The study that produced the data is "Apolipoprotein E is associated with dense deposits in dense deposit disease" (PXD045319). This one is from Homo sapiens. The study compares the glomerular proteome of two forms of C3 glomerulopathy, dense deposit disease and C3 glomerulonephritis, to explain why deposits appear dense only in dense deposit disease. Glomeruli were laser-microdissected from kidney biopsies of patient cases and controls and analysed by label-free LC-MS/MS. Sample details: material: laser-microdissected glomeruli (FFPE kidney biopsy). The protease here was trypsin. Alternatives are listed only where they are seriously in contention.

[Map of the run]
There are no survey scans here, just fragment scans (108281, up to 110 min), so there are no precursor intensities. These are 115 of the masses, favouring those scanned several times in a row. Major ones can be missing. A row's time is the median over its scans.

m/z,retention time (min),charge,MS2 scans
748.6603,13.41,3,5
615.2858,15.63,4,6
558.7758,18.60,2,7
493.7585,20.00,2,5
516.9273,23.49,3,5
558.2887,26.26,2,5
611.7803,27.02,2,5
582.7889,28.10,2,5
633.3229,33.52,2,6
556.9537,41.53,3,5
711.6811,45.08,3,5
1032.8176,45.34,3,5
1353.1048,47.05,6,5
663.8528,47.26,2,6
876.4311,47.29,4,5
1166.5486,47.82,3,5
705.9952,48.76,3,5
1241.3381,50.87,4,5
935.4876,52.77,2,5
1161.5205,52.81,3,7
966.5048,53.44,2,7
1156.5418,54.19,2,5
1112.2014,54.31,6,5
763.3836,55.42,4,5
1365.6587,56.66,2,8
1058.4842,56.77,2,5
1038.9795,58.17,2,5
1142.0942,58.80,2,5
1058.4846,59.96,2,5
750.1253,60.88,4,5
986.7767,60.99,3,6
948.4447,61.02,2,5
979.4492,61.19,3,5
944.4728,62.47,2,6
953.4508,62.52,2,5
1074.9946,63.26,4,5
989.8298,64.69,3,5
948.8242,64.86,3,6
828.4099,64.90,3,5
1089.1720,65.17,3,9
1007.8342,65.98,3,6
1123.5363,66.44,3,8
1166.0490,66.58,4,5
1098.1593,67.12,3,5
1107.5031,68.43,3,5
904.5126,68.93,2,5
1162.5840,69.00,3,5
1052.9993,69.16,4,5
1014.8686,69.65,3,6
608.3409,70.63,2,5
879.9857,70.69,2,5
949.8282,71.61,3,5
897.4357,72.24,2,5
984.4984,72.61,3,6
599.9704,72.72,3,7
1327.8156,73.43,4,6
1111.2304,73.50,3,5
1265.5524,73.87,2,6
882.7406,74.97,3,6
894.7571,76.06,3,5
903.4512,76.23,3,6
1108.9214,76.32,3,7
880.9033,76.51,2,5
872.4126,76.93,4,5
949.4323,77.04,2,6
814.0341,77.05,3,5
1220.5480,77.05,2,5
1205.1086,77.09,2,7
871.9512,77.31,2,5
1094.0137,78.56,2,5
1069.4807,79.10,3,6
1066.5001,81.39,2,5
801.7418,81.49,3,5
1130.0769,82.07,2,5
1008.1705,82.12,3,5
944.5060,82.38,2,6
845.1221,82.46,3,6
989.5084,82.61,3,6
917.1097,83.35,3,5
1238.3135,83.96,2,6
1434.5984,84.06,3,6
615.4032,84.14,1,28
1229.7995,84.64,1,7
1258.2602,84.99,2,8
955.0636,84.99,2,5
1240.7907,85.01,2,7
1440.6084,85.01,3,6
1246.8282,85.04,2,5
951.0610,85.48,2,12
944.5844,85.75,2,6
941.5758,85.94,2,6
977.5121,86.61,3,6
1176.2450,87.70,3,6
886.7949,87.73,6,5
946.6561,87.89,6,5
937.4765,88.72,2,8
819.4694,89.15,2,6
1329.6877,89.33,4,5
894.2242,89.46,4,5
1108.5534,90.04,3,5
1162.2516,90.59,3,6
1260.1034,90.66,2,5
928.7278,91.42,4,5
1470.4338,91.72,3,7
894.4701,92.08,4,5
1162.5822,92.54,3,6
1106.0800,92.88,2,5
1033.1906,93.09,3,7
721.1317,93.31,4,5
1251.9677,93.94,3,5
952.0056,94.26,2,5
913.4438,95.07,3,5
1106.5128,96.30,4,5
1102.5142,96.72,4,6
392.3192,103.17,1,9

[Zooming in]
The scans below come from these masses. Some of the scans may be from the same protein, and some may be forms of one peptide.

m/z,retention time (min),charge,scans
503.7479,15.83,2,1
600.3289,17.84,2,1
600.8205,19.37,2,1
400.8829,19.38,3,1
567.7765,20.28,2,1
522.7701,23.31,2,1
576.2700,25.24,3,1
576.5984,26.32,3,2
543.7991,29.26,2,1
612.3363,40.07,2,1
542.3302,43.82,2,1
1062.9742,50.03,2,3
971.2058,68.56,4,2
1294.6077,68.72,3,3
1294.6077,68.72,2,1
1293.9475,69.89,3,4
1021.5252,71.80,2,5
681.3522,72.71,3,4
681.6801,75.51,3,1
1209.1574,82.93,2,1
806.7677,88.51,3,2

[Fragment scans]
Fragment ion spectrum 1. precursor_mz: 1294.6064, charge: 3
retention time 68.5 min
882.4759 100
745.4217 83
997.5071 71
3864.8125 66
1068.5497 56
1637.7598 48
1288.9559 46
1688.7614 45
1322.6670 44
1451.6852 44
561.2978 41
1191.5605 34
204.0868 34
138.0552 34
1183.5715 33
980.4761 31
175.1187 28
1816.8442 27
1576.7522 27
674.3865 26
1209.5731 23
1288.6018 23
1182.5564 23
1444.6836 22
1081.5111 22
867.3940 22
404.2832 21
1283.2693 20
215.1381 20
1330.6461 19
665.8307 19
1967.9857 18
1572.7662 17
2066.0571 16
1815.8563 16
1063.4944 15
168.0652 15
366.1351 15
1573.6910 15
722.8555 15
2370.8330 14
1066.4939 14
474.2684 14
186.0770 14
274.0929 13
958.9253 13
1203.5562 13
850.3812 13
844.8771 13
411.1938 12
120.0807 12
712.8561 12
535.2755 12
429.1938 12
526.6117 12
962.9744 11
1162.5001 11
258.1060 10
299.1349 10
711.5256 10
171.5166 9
Matches:
#1 EIGEATEHLTQLEADLTDVQDENFN(+0.98)AN(+0.98)HALSGLER (99%)
Source protein: Laminin subunit beta-2 (LAMB2, P55268)
Peaks accounted for: {"175.1187": "y1", "474.2684": "y4", "561.2978": "y5", "674.3865": "y6", "745.4217": "y7", "882.4759": "y8", "997.5071": "y9", "1068.5497": "y10", "1183.5715": "y11", "1330.6461": "y12", "665.8307": "y12^2", "1444.6836": "y13", "722.8555": "y13^2", "1688.7614": "y15", "844.8771": "y15^2", "1816.8442": "y16", "1066.4939": "y19^2", "1576.7522": "y28^2", "429.1938": "b4", "867.3940": "b8", "980.4761": "b9", "1081.5111": "b10", "1209.5731": "b11", "1322.6670": "b12", "1451.6852": "b13", "1637.7598": "b15", "411.1938": "b4-18", "1063.4944": "b10-18", "1191.5605": "b11-18", "215.1381": "a2", "1288.6018": "parent-18^3", "120.0807": "imm F"}

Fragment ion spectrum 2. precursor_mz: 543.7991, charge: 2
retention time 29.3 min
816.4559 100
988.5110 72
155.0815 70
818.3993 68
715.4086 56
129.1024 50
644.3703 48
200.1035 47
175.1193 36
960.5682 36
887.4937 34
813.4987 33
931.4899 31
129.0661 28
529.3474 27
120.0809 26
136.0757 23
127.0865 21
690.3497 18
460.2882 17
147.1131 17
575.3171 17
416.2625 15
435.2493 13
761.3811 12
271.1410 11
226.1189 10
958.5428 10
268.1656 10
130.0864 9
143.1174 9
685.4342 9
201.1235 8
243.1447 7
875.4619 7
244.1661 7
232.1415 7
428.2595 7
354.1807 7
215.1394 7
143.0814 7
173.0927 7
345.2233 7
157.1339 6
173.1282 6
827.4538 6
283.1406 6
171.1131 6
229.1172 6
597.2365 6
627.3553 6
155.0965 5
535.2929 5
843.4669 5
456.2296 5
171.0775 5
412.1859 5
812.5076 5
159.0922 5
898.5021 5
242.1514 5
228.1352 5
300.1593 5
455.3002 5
Matches:
#1 GAAATADLALGR (99%)
Source protein: Laminin subunit beta-2 (LAMB2, P55268)
Peaks accounted for: {"175.1193": "y1", "232.1415": "y2", "345.2233": "y3", "416.2625": "y4", "529.3474": "y5", "644.3703": "y6", "715.4086": "y7", "816.4559": "y8", "887.4937": "y9", "958.5428": "y10", "129.0661": "b2", "200.1035": "b3", "271.1410": "b4", "627.3553": "y6-17", "435.2493": "y9-18^2", "354.1807": "b5-18", "243.1447": "a4", "535.2929": "parent-17^2", "242.1514": "int. ALG"}

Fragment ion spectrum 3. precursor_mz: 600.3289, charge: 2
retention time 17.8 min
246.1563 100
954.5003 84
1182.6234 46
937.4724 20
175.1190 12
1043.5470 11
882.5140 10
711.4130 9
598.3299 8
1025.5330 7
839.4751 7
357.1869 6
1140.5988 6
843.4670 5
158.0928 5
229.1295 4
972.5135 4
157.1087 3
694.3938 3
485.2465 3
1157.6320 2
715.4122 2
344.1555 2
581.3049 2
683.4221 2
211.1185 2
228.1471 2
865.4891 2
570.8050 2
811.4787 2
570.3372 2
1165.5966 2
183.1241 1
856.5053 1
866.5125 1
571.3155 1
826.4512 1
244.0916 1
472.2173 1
Matches:
#1 RAEQLLQDAR (99%)
Source protein: Laminin subunit beta-2 (LAMB2, P55268)
Peaks accounted for: {"175.1190": "y1", "246.1563": "y2", "715.4122": "y6", "843.4670": "y7", "972.5135": "y8", "1043.5470": "y9", "228.1471": "b2", "357.1869": "b3", "485.2465": "b4", "598.3299": "b5", "711.4130": "b6", "839.4751": "b7", "954.5003": "b8", "1025.5330": "b9", "157.1087": "y1-18", "158.0928": "y1-17", "229.1295": "y2-17", "344.1555": "y3-17", "472.2173": "y4-17", "826.4512": "y7-17", "211.1185": "b2-17", "581.3049": "b5-17", "694.3938": "b6-17", "937.4724": "b8-17", "570.3372": "a5", "683.4221": "a6", "811.4787": "a7", "244.0916": "int. QD"}

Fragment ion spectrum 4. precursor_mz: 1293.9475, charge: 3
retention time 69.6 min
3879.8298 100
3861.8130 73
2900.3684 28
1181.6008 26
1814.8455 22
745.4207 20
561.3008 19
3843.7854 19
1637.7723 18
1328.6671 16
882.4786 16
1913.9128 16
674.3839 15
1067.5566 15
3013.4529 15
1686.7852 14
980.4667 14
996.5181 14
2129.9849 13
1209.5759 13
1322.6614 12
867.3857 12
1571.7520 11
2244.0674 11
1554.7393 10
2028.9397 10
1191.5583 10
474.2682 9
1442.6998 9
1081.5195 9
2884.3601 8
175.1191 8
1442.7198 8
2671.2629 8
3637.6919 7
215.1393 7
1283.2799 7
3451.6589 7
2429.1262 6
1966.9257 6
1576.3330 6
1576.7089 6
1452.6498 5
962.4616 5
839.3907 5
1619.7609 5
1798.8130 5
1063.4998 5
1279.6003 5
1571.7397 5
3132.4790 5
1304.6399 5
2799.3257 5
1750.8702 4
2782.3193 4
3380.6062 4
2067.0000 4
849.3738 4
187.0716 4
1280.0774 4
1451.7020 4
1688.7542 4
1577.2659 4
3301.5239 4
Against scan 1, the neutral mass is about 1.98 Da lighter. Shared peaks include that scan's b13, b15, y1, y4, y5, y6, y7 and y8. Shifted by that mass: that scan's y11 to 1181.6008, y12 to 1328.6671, y13 to 1442.7198, y15 to 1686.7852, y16 to 1814.8455.
Matches:
#1 EIGEATEHLTQLEADLTDVQDENFNANHALSGLER (99%)
Source protein: Laminin subunit beta-2 (LAMB2, P55268)
Peaks accounted for: {"175.1191": "y1", "474.2682": "y4", "561.3008": "y5", "674.3839": "y6", "745.4207": "y7", "882.4786": "y8", "996.5181": "y9", "1067.5566": "y10", "1181.6008": "y11", "1328.6671": "y12", "1442.7198": "y13", "1571.7520": "y14", "1686.7852": "y15", "1814.8455": "y16", "1913.9128": "y17", "2028.9397": "y18", "2129.9849": "y19", "2429.1262": "y22", "1279.6003": "y23^2", "2671.2629": "y24", "2799.3257": "y25", "2900.3684": "y26", "3013.4529": "y27", "3380.6062": "y30", "3451.6589": "y31", "3637.6919": "y33", "867.3857": "b8", "980.4667": "b9", "1081.5195": "b10", "1209.5759": "b11", "1322.6614": "b12", "1451.7020": "b13", "1637.7723": "b15", "1966.9257": "b18", "1554.7393": "y14-17", "3132.4790": "y28-18", "849.3738": "b8-18", "962.4616": "b9-18", "1063.4998": "b10-18", "1191.5583": "b11-18", "1304.6399": "b12-18", "1619.7609": "b15-18", "3301.5239": "b30-18", "215.1393": "a2", "839.3907": "a8", "3879.8298": "parent", "187.0716": "int. GE"}

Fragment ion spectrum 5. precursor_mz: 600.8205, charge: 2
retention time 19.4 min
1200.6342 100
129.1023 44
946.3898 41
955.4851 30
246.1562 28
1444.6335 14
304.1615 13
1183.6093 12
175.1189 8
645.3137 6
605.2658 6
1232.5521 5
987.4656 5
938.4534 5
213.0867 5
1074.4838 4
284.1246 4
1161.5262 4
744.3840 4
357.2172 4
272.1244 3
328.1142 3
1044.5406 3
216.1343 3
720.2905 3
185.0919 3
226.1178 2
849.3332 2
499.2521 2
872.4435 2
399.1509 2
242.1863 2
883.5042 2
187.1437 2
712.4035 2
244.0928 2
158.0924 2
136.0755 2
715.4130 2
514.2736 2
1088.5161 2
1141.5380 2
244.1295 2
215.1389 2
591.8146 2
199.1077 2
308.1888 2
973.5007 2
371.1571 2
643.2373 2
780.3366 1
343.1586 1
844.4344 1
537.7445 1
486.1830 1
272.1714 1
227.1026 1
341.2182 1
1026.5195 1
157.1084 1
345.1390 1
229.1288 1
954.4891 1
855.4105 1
Compared with scan 3, the neutral mass is about 0.98 Da heavier. Shared peaks include scan 3's y1, y2 and y6. Moved by the same mass: scan 3's b6 to 712.4035, b8 to 955.4851, b9 to 1026.5195, y8 to 973.5007, y9 to 1044.5406.
Matches:
#1 RAEQ(+0.98)LLQDAR (98%)
Source protein: Laminin subunit beta-2 (LAMB2, P55268)
Peaks accounted for: {"175.1189": "y1", "246.1562": "y2", "715.4130": "y6", "973.5007": "y8", "1044.5406": "y9", "712.4035": "b6", "955.4851": "b8", "1026.5195": "b9", "157.1084": "y1-18", "158.0924": "y1-17", "229.1288": "y2-17", "938.4534": "b8-17", "591.8146": "parent-18^2", "1200.6342": "parent"}

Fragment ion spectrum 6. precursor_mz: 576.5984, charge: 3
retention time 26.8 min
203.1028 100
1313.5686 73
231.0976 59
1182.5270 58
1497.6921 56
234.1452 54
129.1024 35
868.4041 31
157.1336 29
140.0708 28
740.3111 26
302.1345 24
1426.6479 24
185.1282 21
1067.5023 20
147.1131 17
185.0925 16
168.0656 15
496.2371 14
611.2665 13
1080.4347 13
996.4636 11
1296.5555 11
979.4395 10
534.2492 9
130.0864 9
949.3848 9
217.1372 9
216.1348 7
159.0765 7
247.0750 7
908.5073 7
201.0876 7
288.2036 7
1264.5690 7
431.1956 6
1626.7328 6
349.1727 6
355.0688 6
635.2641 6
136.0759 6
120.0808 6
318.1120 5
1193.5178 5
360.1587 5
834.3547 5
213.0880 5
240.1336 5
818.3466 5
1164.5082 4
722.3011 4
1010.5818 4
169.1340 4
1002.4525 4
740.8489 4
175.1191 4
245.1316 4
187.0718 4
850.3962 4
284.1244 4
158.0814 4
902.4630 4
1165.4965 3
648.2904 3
Matches:
#1 TEALMDAQKEDFN(+0.98)SK (99%)
Source protein: Laminin subunit beta-2 (LAMB2, P55268)
Peaks accounted for: {"147.1131": "y1", "234.1452": "y2", "349.1727": "y3", "496.2371": "y4", "611.2665": "y5", "740.3111": "y6", "868.4041": "y7", "996.4636": "y8", "1067.5023": "y9", "534.2492": "y9^2", "1182.5270": "y10", "1313.5686": "y11", "1426.6479": "y12", "1497.6921": "y13", "1626.7328": "y14", "231.0976": "b2", "302.1345": "b3", "129.1024": "y1-18", "130.0864": "y1-17", "216.1348": "y2-18", "722.3011": "y6-18", "850.3962": "y7-18", "979.4395": "y8-17", "1164.5082": "y10-18", "1165.4965": "y10-17", "213.0880": "b2-18", "284.1244": "b3-18", "203.1028": "a2", "157.1336": "int. AL-28", "159.0765": "int. DA-28", "185.1282": "int. AL", "187.0718": "int. DA", "201.0876": "int. EA", "217.1372": "int. LM-28", "245.1316": "int. LM", "247.0750": "int. MD", "318.1120": "int. MDA", "360.1587": "int. LMD", "431.1956": "int. ALMD", "120.0808": "imm F"}

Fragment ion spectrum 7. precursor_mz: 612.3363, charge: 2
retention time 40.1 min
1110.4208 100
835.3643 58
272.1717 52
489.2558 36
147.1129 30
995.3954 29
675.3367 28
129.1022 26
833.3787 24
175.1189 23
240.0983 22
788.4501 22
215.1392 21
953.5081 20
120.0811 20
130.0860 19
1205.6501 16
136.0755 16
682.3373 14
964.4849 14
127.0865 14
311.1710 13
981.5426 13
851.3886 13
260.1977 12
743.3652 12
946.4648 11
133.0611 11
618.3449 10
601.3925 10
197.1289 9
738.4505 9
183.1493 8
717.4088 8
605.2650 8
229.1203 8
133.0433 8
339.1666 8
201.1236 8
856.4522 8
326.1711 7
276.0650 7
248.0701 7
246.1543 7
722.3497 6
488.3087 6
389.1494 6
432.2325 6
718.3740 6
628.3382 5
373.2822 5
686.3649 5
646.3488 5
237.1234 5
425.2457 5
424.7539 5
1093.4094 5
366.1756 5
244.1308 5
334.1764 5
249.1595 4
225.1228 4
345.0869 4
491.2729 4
Matches:
#1 Q(+0.98)LDQHLDLLK (98%)
Source protein: Laminin subunit beta-2 (LAMB2, P55268)
Peaks accounted for: {"147.1129": "y1", "260.1977": "y2", "373.2822": "y3", "488.3087": "y4", "601.3925": "y5", "738.4505": "y6", "981.5426": "y8", "491.2729": "y8^2", "851.3886": "b7", "129.1022": "y1-18", "130.0860": "y1-17", "424.7539": "y7-18^2", "425.2457": "y7-17^2", "225.1228": "b2-18", "605.2650": "b5-18", "833.3787": "b7-18", "946.4648": "b8-18", "215.1392": "a2", "366.1756": "int. HLD"}

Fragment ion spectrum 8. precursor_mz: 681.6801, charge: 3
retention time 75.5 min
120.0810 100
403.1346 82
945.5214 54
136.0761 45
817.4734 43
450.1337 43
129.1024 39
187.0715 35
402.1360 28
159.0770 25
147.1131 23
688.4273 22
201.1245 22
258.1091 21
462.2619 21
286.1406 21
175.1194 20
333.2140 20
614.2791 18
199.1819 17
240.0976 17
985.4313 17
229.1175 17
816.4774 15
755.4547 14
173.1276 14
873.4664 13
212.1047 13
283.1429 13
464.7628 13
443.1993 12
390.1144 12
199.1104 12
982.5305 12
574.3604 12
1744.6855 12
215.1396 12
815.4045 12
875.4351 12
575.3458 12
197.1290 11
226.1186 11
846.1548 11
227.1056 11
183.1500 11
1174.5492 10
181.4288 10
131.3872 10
Matches:
#1 GQ(+0.98)VEQANQELQELIQ(+0.98)SVK (98%)
Source protein: Laminin subunit beta-2 (LAMB2, P55268)
Peaks accounted for: {"147.1131": "y1", "333.2140": "y3", "462.2619": "y4", "575.3458": "y5", "688.4273": "y6", "817.4734": "y7", "945.5214": "y8", "187.0715": "b2", "286.1406": "b3", "614.2791": "b6", "985.4313": "b9", "129.1024": "y1-18", "159.0770": "a2"}

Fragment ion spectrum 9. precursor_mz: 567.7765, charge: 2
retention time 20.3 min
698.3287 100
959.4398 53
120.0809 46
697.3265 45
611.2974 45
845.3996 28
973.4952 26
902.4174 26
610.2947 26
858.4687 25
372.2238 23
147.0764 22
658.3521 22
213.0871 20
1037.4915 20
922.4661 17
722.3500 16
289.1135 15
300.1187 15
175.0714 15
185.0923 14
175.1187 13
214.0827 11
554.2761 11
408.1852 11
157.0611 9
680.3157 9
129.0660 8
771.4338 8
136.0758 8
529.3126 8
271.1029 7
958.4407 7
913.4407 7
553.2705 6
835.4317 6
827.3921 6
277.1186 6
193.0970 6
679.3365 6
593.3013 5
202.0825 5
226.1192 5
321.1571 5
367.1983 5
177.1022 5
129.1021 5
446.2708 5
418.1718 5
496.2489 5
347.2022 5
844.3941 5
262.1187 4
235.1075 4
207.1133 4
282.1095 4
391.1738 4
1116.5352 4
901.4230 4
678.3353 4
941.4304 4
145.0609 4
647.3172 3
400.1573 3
Matches:
#1 PDSIEM(+15.99)VATR (99%)
Source protein: Laminin subunit beta-2 (LAMB2, P55268)
Peaks accounted for: {"175.1187": "y1", "347.2022": "y3", "446.2708": "y4", "593.3013": "y5", "722.3500": "y6", "835.4317": "y7", "922.4661": "y8", "1037.4915": "y9", "213.0871": "b2", "300.1187": "b3", "529.3126": "y5-64", "658.3521": "y6-64", "771.4338": "y7-64", "858.4687": "y8-64", "973.4952": "y9-64", "282.1095": "b3-18", "185.0923": "a2"}

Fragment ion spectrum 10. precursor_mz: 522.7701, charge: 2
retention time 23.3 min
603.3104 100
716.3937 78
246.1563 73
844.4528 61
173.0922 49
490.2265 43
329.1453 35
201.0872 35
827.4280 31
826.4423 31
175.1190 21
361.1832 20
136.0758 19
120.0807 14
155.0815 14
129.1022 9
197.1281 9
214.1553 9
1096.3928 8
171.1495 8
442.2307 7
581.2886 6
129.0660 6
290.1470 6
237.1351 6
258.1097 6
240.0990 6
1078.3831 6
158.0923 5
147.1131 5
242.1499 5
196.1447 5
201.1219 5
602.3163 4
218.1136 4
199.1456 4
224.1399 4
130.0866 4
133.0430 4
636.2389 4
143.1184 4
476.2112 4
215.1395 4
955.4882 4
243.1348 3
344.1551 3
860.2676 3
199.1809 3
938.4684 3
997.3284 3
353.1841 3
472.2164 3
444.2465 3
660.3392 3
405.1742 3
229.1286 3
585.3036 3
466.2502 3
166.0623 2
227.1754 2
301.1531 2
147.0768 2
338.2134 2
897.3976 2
Matches:
#1 AEQLLQ(+0.98)DAR (99%)
Source protein: Laminin subunit beta-2 (LAMB2, P55268)
Peaks accounted for: {"175.1190": "y1", "246.1563": "y2", "361.1832": "y3", "490.2265": "y4", "603.3104": "y5", "716.3937": "y6", "844.4528": "y7", "201.0872": "b2", "329.1453": "b3", "442.2307": "b4", "158.0923": "y1-17", "229.1286": "y2-17", "344.1551": "y3-17", "472.2164": "y4-18", "585.3036": "y5-18", "826.4423": "y7-18", "827.4280": "y7-17", "955.4882": "y8-18", "173.0922": "a2", "301.1531": "a3", "199.1809": "int. LL-28", "214.1553": "int. QL-28", "215.1395": "int. LQ(+0.98)-28", "227.1754": "int. LL", "240.0990": "int. EQ-18", "242.1499": "int. QL", "243.1348": "int. LQ(+0.98)", "258.1097": "int. EQ"}

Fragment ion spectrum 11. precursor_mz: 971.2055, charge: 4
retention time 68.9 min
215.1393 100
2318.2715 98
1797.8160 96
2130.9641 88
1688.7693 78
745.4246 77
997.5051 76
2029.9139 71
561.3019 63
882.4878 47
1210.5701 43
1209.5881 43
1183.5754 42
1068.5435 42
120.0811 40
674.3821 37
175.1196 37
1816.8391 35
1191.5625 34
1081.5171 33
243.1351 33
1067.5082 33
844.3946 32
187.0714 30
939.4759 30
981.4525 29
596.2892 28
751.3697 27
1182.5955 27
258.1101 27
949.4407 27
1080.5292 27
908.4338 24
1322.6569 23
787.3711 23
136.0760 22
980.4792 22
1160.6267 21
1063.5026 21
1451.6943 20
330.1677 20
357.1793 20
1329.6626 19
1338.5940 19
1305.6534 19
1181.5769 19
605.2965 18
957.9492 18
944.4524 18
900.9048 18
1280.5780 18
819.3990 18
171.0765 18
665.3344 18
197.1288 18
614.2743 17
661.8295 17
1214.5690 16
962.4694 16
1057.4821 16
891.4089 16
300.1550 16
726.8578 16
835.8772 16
Same neutral mass as scan 1, in a different charge state and at about the same time. A modification may sit on another residue here, which would move the fragments between the two sites. The peaks in common include scan 1's y5, y6, y7, y8, y9, y10, y15 and y16.
Matches:
#1 EIGEATEHLTQLEADLTDVQDEN(+0.98)FNAN(+0.98)HALSGLER (65%)
#2 EIGEATEHLTQLEADLTDVQ(+0.98)DENFNAN(+0.98)HALSGLER (5%)
Too few site-determining ions to place the modification firmly.
Source protein: Laminin subunit beta-2 (LAMB2, P55268), if the peptide is right
Fragments explained for the leading candidate: {"175.1196": "y1", "561.3019": "y5", "674.3821": "y6", "745.4246": "y7", "882.4878": "y8", "997.5051": "y9", "1068.5435": "y10", "1182.5955": "y11", "1329.6626": "y12", "665.3344": "y12^2", "787.3711": "y14^2", "1688.7693": "y15", "1816.8391": "y16", "1280.5780": "y23^2", "243.1351": "b2", "300.1550": "b3", "980.4792": "b9", "1081.5171": "b10", "1209.5881": "b11", "605.2965": "b11^2", "1322.6569": "b12", "661.8295": "b12^2", "1451.6943": "b13", "819.3990": "b15^2", "835.8772": "y15-18^2", "949.4407": "y17-18^2", "1057.4821": "y19-18^2", "962.4694": "b9-18", "1063.5026": "b10-18", "1191.5625": "b11-18", "596.2892": "b11-18^2", "1305.6534": "b12-17", "1210.5701": "b22-18^2", "215.1393": "a2", "187.0714": "int. GE", "258.1101": "int. GEA", "330.1677": "int. DLT", "120.0811": "imm F"}

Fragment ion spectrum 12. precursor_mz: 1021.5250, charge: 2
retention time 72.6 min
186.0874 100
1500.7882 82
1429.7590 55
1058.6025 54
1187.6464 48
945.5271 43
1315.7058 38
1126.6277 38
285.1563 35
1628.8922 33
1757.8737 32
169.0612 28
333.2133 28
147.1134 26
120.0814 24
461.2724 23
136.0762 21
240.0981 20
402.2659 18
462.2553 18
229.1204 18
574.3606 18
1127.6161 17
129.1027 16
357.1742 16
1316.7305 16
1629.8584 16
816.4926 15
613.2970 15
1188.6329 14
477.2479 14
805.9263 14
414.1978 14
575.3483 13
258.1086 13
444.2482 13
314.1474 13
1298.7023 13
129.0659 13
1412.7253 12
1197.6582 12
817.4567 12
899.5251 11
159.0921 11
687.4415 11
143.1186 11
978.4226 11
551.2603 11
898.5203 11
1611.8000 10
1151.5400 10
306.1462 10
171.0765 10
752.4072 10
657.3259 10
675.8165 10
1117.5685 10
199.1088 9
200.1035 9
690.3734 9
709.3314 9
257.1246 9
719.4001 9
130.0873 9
Relative to scan 8, this peptide measures about 0.98 Da lighter. The peaks in common include that scan's y1, y3 and y8. Moved by the same mass: scan 8's b2 to 186.0874, b3 to 285.1563, b6 to 613.2970, y4 to 461.2724, y5 to 574.3606.
Matches:
#1 GQVEQANQELQ(+0.98)ELIQSVK (98%)
Source protein: Laminin subunit beta-2 (LAMB2, P55268)
Peaks accounted for: {"147.1134": "y1", "333.2133": "y3", "461.2724": "y4", "574.3606": "y5", "687.4415": "y6", "816.4926": "y7", "945.5271": "y8", "1058.6025": "y9", "1187.6464": "y10", "1315.7058": "y11", "1429.7590": "y12", "1500.7882": "y13", "1757.8737": "y15", "186.0874": "b2", "285.1563": "b3", "414.1978": "b4", "613.2970": "b6", "129.1027": "y1-18", "130.0873": "y1-17", "444.2482": "y4-17", "1298.7023": "y11-17", "1412.7253": "y12-17", "1611.8000": "y14-17", "805.9263": "y14-18^2", "169.0612": "b2-17", "709.3314": "b7-18", "200.1035": "int. QA", "229.1204": "int. VE", "240.0981": "int. EQ-18", "258.1086": "int. EQ", "314.1474": "int. QAN", "357.1742": "int. QVE"}

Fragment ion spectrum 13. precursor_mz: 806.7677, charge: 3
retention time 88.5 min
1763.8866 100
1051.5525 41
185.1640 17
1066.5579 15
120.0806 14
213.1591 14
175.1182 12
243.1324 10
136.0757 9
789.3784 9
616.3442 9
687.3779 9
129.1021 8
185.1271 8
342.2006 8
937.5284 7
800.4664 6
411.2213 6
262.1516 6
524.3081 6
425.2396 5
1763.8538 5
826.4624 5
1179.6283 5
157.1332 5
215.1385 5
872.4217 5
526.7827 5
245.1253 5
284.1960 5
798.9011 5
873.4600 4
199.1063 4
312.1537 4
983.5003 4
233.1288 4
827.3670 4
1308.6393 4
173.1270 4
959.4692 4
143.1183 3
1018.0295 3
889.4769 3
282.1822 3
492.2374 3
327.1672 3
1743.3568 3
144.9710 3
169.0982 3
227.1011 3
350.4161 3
Matches:
#1 VLELSIPASAEQ(+0.98)IQ(+0.98)HLAGAIAER (80%)
Source protein: Laminin subunit beta-2 (LAMB2, P55268), if the peptide is right
Peaks accounted for: {"175.1182": "y1", "616.3442": "y6", "687.3779": "y7", "800.4664": "y8", "937.5284": "y9", "1066.5579": "y10", "1179.6283": "y11", "1763.8866": "y17", "213.1591": "b2", "342.2006": "b3", "524.3081": "b5-18", "185.1640": "a2", "157.1332": "int. LA-28", "169.0982": "int. PA", "185.1271": "int. LA", "215.1385": "int. LE-28", "243.1324": "int. LE", "282.1822": "int. IPA", "327.1672": "int. PASA"}

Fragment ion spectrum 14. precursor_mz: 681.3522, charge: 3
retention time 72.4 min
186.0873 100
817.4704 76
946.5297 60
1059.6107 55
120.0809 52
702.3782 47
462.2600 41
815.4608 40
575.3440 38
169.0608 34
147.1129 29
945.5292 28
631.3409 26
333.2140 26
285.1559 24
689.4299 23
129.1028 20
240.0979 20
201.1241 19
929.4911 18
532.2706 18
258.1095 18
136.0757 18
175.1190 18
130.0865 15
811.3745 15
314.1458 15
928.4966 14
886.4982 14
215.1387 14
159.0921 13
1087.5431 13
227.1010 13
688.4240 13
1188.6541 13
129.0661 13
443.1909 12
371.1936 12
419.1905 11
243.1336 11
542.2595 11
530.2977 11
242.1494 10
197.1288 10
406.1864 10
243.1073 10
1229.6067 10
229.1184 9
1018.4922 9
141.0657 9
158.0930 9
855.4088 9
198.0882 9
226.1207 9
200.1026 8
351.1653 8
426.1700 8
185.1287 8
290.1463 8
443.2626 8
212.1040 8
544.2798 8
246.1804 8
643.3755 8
Same neutral mass as scan 12, in a different charge state and at about the same time. A modification may sit on another residue here, which would move the fragments between the two sites. The peaks in common include that scan's b2, b3, y1, y3 and y8.
Matches:
#1 GQVEQANQELQELIQ(+0.98)SVK (99%)
Source protein: Laminin subunit beta-2 (LAMB2, P55268)
Peaks accounted for: {"147.1129": "y1", "246.1804": "y2", "333.2140": "y3", "462.2600": "y4", "575.3440": "y5", "688.4240": "y6", "817.4704": "y7", "945.5292": "y8", "186.0873": "b2", "285.1559": "b3", "542.2595": "b5", "855.4088": "b8", "129.1028": "y1-18", "130.0865": "y1-17", "928.4966": "y8-17", "169.0608": "b2-17", "158.0930": "a2", "314.1458": "int. QAN", "371.1936": "int. QEL", "443.1909": "int. EQAN"}

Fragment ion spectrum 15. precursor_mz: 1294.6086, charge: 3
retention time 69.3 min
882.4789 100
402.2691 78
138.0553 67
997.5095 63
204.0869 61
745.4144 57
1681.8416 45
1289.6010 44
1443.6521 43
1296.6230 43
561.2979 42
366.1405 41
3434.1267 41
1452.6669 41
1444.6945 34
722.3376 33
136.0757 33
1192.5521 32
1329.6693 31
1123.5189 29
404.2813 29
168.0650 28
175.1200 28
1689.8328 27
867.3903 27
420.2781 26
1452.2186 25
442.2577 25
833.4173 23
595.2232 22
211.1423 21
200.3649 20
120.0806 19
Matches:
#1 EIGEATEHLTQLEADLTDVQDEN(+0.98)FNAN(+0.98)HALSGLER (30%)
#2 EIGEATEHLTQLEADLTDVQDENFNAN(+0.98)HALSGLER via the M+1 peak (25%)
A deamidated peptide is hard to tell from a heavier isotope of the unmodified one.
Source protein: Laminin subunit beta-2 (LAMB2, P55268), if the peptide is right
Fragments explained for the leading candidate: {"175.1200": "y1", "561.2979": "y5", "745.4144": "y7", "882.4789": "y8", "997.5095": "y9", "1329.6693": "y12", "1444.6945": "y13", "867.3903": "b8", "1192.5521": "b11-17", "120.0806": "imm F"}

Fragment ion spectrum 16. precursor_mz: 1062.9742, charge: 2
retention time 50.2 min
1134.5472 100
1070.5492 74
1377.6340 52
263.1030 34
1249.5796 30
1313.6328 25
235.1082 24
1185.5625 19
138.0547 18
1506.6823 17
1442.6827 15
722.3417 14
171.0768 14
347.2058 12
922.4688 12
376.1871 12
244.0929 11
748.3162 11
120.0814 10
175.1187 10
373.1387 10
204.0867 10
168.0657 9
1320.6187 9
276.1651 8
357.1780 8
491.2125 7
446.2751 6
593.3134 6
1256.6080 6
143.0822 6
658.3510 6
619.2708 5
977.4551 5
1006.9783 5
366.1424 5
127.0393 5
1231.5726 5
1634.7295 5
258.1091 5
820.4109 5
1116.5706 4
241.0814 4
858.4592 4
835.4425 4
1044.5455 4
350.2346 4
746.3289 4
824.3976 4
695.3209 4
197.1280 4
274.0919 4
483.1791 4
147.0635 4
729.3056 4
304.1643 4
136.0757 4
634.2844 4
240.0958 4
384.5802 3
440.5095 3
Against scan 9, this peptide measures about 990.40 Da heavier. The peaks in common include scan 9's y1, y3, y4, y5, y6, y7 and y8.
Matches:
#1 DFLN(+0.98)QEGADPDSIEM(+15.99)VATR (99%)
Source protein: Laminin subunit beta-2 (LAMB2, P55268)
Peaks accounted for: {"175.1187": "y1", "276.1651": "y2", "347.2058": "y3", "446.2751": "y4", "593.3134": "y5", "722.3417": "y6", "835.4425": "y7", "922.4688": "y8", "1134.5472": "y10", "1249.5796": "y11", "1320.6187": "y12", "1377.6340": "y13", "1506.6823": "y14", "1634.7295": "y15", "263.1030": "b2", "376.1871": "b3", "491.2125": "b4", "619.2708": "b5", "748.3162": "b6", "658.3510": "y6-64", "1070.5492": "y10-64", "1231.5726": "y11-18", "1256.6080": "y12-64", "1313.6328": "y13-64", "1442.6827": "y14-64", "235.1082": "a2", "244.0929": "int. N(+0.98)Q", "258.1091": "int. QE", "357.1780": "int. LN(+0.98)Q", "373.1387": "int. N(+0.98)QE", "120.0814": "imm F"}

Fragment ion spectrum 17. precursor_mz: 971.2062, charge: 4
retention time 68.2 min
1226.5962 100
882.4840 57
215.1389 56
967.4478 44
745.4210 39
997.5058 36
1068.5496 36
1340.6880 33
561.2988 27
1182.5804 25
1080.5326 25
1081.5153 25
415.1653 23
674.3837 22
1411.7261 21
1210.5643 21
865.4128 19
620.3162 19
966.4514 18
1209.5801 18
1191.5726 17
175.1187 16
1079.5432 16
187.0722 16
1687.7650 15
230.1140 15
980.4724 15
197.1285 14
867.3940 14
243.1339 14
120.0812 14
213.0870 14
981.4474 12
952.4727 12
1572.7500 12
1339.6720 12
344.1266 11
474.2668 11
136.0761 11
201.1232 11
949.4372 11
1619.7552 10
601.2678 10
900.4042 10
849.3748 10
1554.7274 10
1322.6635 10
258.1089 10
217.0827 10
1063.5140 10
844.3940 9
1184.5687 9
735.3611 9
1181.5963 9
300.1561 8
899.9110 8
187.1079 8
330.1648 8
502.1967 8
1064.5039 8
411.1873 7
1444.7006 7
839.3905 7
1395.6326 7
Matches:
#1 EIGEATEHLTQLEADLTDVQDENFNAN(+0.98)HALSGLER via the M+1 peak (45%)
#2 EIGEATEHLTQLEADLTDVQ(+0.98)DENFNAN(+0.98)HALSGLER (35%)
A deamidated peptide is hard to tell from a heavier isotope of the unmodified one.
Source protein: Laminin subunit beta-2 (LAMB2, P55268)
Fragments explained for the leading candidate: {"175.1187": "y1", "474.2668": "y4", "561.2988": "y5", "674.3837": "y6", "745.4210": "y7", "882.4840": "y8", "997.5058": "y9", "1068.5496": "y10", "1182.5804": "y11", "1572.7500": "y14", "1687.7650": "y15", "844.3940": "y15^2", "243.1339": "b2", "300.1561": "b3", "867.3940": "b8", "980.4724": "b9", "1081.5153": "b10", "1209.5801": "b11", "1322.6635": "b12", "1554.7274": "y14-18", "899.9110": "y16-17^2", "949.4372": "y17-17^2", "411.1873": "b4-18", "849.3748": "b8-18", "1063.5140": "b10-18", "1191.5726": "b11-18", "1619.7552": "b15-18", "1210.5643": "b22-18^2", "215.1389": "a2", "839.3905": "a8", "952.4727": "a9", "966.4514": "parent-18^4", "187.0722": "int. GE", "201.1232": "int. LS", "217.0827": "int. TD", "230.1140": "int. TQ", "258.1089": "int. GEA", "330.1648": "int. DLT", "120.0812": "imm F"}

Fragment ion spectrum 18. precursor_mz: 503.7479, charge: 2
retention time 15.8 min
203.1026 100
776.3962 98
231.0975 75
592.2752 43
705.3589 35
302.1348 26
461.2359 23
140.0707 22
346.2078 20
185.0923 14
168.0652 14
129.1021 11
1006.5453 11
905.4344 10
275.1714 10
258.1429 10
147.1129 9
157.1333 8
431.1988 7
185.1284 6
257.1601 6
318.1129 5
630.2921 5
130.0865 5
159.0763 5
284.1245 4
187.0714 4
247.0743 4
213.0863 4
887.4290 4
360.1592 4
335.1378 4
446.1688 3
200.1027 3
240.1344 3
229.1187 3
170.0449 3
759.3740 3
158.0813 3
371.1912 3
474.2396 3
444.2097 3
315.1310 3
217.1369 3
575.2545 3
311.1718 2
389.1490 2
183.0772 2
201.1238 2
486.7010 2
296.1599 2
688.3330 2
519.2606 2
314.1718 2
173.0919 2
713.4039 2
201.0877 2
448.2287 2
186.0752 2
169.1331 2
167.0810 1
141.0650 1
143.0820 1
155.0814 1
Against scan 6, the neutral mass is about 721.29 Da lighter. The peaks in common include that scan's b2, b3 and y1. Shifted by that mass: scan 6's y8 to 275.1714 (y2 here), y9 to 346.2078 (y3 here), y10 to 461.2359 (y4 here), y11 to 592.2752 (y5 here), y12 to 705.3589 (y6 here).
Matches:
#1 TEALMDAQK (99%)
Source protein: Laminin subunit beta-2 (LAMB2, P55268)
Peaks accounted for: {"147.1129": "y1", "275.1714": "y2", "346.2078": "y3", "461.2359": "y4", "592.2752": "y5", "705.3589": "y6", "776.3962": "y7", "905.4344": "y8", "231.0975": "b2", "302.1348": "b3", "129.1021": "y1-18", "130.0865": "y1-17", "257.1601": "y2-18", "258.1429": "y2-17", "444.2097": "y4-17", "575.2545": "y5-17", "688.3330": "y6-17", "759.3740": "y7-17", "887.4290": "y8-18", "213.0863": "b2-18", "284.1245": "b3-18", "203.1026": "a2", "157.1333": "int. AL-28", "159.0763": "int. DA-28", "173.0919": "int. EA-28", "183.0772": "int. EA-18", "185.1284": "int. AL", "187.0714": "int. DA", "200.1027": "int. AQ", "201.0877": "int. EA", "247.0743": "int. MD", "296.1599": "int. EAL-18", "314.1718": "int. EAL", "315.1310": "int. DAQ", "318.1129": "int. MDA", "360.1592": "int. LMD", "431.1988": "int. ALMD", "446.1688": "int. MDAQ"}

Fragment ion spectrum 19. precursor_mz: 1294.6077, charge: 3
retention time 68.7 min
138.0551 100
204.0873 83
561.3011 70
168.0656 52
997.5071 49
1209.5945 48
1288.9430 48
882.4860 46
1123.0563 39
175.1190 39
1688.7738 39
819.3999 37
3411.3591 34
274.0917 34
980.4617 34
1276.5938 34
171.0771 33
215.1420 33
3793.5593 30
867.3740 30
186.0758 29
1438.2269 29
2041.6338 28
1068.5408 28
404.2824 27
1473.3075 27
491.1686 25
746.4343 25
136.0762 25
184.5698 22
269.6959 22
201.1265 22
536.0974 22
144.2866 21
Matches:
#1 EIGEATEHLTQLEADLTDVQDENFNAN(+0.98)HALSGLER via the M+1 peak (45%)
#2 EIGEATEHLTQLEADLTDVQDENFN(+0.98)AN(+0.98)HALSGLER (25%)
#3 EIGEATEHLTQLEADLTDVQDEN(+0.98)FNAN(+0.98)HALSGLER (15%)
Source protein: Laminin subunit beta-2 (LAMB2, P55268)
Fragments explained for the leading candidate: {"175.1190": "y1", "561.3011": "y5", "882.4860": "y8", "997.5071": "y9", "1068.5408": "y10", "867.3740": "b8", "980.4617": "b9", "1209.5945": "b11", "819.3999": "b15^2", "1276.5938": "b23^2", "215.1420": "a2"}

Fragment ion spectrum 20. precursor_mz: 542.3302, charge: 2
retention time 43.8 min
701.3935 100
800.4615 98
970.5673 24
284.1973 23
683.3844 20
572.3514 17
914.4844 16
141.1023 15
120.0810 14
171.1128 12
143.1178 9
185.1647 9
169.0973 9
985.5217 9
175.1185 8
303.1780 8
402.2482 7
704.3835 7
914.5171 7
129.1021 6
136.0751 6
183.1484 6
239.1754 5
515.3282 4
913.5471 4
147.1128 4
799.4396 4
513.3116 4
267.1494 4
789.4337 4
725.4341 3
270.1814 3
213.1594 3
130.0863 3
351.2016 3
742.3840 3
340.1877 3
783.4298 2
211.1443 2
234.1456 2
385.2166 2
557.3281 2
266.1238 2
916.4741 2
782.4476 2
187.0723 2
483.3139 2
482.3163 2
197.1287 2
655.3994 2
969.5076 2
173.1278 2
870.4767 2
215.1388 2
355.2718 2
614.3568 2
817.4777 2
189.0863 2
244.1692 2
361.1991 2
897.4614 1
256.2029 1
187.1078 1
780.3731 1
Matches:
#1 LGIVQ(+0.98)GIVGAR (99%)
Source protein: Laminin subunit beta-2 (LAMB2, P55268)
Peaks accounted for: {"175.1185": "y1", "303.1780": "y3", "402.2482": "y4", "515.3282": "y5", "572.3514": "y6", "701.3935": "y7", "351.2016": "y7^2", "800.4615": "y8", "913.5471": "y9", "970.5673": "y10", "171.1128": "b2", "284.1973": "b3", "385.2166": "y4-17", "783.4298": "y8-17", "143.1178": "a2", "256.2029": "a3", "185.1647": "int. IV-28", "187.0723": "int. Q(+0.98)G", "213.1594": "int. IV", "270.1814": "int. GIV"}

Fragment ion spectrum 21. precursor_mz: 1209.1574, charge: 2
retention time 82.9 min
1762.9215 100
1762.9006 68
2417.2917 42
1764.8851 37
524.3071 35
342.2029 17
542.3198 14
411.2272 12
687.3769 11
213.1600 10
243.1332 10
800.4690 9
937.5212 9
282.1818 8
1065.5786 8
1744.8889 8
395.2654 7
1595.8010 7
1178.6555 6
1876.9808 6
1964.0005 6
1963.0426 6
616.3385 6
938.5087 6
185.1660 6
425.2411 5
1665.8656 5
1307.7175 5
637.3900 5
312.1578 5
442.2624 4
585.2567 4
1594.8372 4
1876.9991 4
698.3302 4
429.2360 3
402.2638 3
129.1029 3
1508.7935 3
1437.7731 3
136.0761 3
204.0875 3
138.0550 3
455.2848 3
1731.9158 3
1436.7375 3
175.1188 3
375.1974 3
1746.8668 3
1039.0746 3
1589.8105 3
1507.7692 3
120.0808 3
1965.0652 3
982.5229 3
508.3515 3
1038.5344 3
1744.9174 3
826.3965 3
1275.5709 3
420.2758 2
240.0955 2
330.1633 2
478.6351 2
Matches:
#1 VLELSIPASAEQ(+0.98)IQHLAGAIAER (99%)
Source protein: Laminin subunit beta-2 (LAMB2, P55268)
Peaks accounted for: {"175.1188": "y1", "375.1974": "y3", "616.3385": "y6", "687.3769": "y7", "800.4690": "y8", "937.5212": "y9", "1065.5786": "y10", "1178.6555": "y11", "1307.7175": "y12", "1436.7375": "y13", "1507.7692": "y14", "1594.8372": "y15", "1665.8656": "y16", "1762.9006": "y17", "938.5087": "y18^2", "1963.0426": "y19", "213.1600": "b2", "342.2029": "b3", "455.2848": "b4", "542.3198": "b5", "1744.8889": "y17-18", "524.3071": "b5-18", "637.3900": "b6-18", "185.1660": "a2", "2417.2917": "parent", "243.1332": "int. LE", "282.1818": "int. IPA", "312.1578": "int. ELS-18", "330.1633": "int. ELS"}

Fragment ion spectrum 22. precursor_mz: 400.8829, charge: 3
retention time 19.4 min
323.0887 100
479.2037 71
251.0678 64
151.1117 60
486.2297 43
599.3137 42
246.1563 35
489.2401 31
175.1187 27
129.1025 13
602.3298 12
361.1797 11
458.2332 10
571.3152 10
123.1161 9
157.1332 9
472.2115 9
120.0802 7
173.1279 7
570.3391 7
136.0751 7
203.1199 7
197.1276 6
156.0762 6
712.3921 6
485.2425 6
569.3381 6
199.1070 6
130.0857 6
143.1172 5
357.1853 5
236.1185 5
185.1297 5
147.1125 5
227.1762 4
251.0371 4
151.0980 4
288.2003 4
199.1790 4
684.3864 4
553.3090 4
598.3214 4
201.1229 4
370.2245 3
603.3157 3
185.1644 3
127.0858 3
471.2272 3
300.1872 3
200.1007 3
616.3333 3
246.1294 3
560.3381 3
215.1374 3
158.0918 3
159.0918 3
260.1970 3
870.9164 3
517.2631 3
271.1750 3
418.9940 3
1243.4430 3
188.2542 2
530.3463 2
Same neutral mass as scan 5, in a different charge state and at about the same time. Shared peaks include scan 5's b6, y1 and y2.
Matches:
#1 RAEQ(+0.98)LLQDAR (99%)
Source protein: Laminin subunit beta-2 (LAMB2, P55268)
Peaks accounted for: {"175.1187": "y1", "246.1563": "y2", "361.1797": "y3", "489.2401": "y4", "602.3298": "y5", "357.1853": "b3", "486.2297": "b4", "599.3137": "b5", "712.3921": "b6", "158.0918": "y1-17", "471.2272": "y4-18", "472.2115": "y4-17", "236.1185": "y4-18^2", "458.2332": "a4", "571.3152": "a5"}

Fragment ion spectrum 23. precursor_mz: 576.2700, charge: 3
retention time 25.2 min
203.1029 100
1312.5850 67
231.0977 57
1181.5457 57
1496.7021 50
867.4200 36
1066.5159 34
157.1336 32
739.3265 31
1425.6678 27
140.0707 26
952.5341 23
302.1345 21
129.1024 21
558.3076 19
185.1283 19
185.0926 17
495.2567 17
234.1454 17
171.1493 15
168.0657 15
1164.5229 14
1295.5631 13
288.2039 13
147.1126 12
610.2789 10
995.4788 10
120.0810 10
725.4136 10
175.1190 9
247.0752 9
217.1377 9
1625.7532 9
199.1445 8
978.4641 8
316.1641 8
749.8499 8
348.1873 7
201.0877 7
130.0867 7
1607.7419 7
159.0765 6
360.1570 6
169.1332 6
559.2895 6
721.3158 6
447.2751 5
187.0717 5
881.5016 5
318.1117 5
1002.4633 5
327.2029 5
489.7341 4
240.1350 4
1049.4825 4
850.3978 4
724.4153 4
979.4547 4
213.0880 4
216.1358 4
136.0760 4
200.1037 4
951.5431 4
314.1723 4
Compared with scan 6, the neutral mass is about 0.99 Da lighter. Shared peaks include that scan's b2, b3, y1 and y2. Shifted by that mass: that scan's y3 to 348.1873, y4 to 495.2567, y5 to 610.2789, y6 to 739.3265, y7 to 867.4200.
Matches:
#1 TEALMDAQKEDFNSK (99%)
Source protein: Laminin subunit beta-2 (LAMB2, P55268)
Peaks accounted for: {"147.1126": "y1", "234.1454": "y2", "348.1873": "y3", "495.2567": "y4", "610.2789": "y5", "739.3265": "y6", "867.4200": "y7", "995.4788": "y8", "1066.5159": "y9", "1181.5457": "y10", "1312.5850": "y11", "1425.6678": "y12", "1496.7021": "y13", "1625.7532": "y14", "231.0977": "b2", "302.1345": "b3", "129.1024": "y1-18", "130.0867": "y1-17", "216.1358": "y2-18", "721.3158": "y6-18", "850.3978": "y7-17", "489.7341": "y8-17^2", "1049.4825": "y9-17", "1164.5229": "y10-17", "1295.5631": "y11-17", "1607.7419": "y14-18", "213.0880": "b2-18", "203.1029": "a2", "157.1336": "int. AL-28", "159.0765": "int. DA-28", "185.1283": "int. AL", "187.0717": "int. DA", "200.1037": "int. AQ", "201.0877": "int. EA", "247.0752": "int. MD", "314.1723": "int. EAL", "318.1117": "int. MDA", "360.1570": "int. LMD", "120.0810": "imm F"}

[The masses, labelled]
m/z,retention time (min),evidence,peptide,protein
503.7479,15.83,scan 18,TEALMDAQK,LAMB2
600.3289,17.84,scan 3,RAEQLLQDAR,LAMB2
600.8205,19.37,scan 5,RAEQ(+0.98)LLQDAR,LAMB2
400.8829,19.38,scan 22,RAEQ(+0.98)LLQDAR,LAMB2
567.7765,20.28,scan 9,PDSIEM(+15.99)VATR,LAMB2
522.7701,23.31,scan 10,AEQLLQ(+0.98)DAR,LAMB2
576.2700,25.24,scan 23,TEALMDAQKEDFNSK,LAMB2
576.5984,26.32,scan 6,TEALMDAQKEDFN(+0.98)SK,LAMB2
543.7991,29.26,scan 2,GAAATADLALGR,LAMB2
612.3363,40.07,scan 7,Q(+0.98)LDQHLDLLK,LAMB2
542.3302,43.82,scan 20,LGIVQ(+0.98)GIVGAR,LAMB2
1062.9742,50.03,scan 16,DFLN(+0.98)QEGADPDSIEM(+15.99)VATR,LAMB2
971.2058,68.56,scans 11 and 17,EIGEATEHLTQLEADLTDVQDEN(+0.98)FNAN(+0.98)HALSGLER (uncertain),"LAMB2, if the peptide is right"
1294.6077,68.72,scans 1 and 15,EIGEATEHLTQLEADLTDVQDENFN(+0.98)AN(+0.98)HALSGLER,LAMB2
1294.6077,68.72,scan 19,EIGEATEHLTQLEADLTDVQDENFNAN(+0.98)HALSGLER via the M+1 peak (modification uncertain),LAMB2
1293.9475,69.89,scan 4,EIGEATEHLTQLEADLTDVQDENFNANHALSGLER,LAMB2
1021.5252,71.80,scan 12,GQVEQANQELQ(+0.98)ELIQSVK,LAMB2
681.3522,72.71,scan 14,GQVEQANQELQELIQ(+0.98)SVK,LAMB2
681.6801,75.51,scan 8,GQ(+0.98)VEQANQELQELIQ(+0.98)SVK,LAMB2
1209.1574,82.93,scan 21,VLELSIPASAEQ(+0.98)IQHLAGAIAER,LAMB2
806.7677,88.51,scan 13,VLELSIPASAEQ(+0.98)IQ(+0.98)HLAGAIAER (uncertain),"LAMB2, if the peptide is right"

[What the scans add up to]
- Scans 1, 2, 3, 4, 5, 6, 7, 8, 9, 10, 12, 14, 16, 17, 18, 19, 20, 21, 22 and 23: 12 peptides of Laminin subunit beta-2 (LAMB2, P55268). These scans cover residues 1238-1248, 1268-1302, 1313-1322, 1368-1382, 1444-1455, 1503-1562 and 1582-1591 of its 1798 residues. Scans 11, 13 and 15 may belong here too.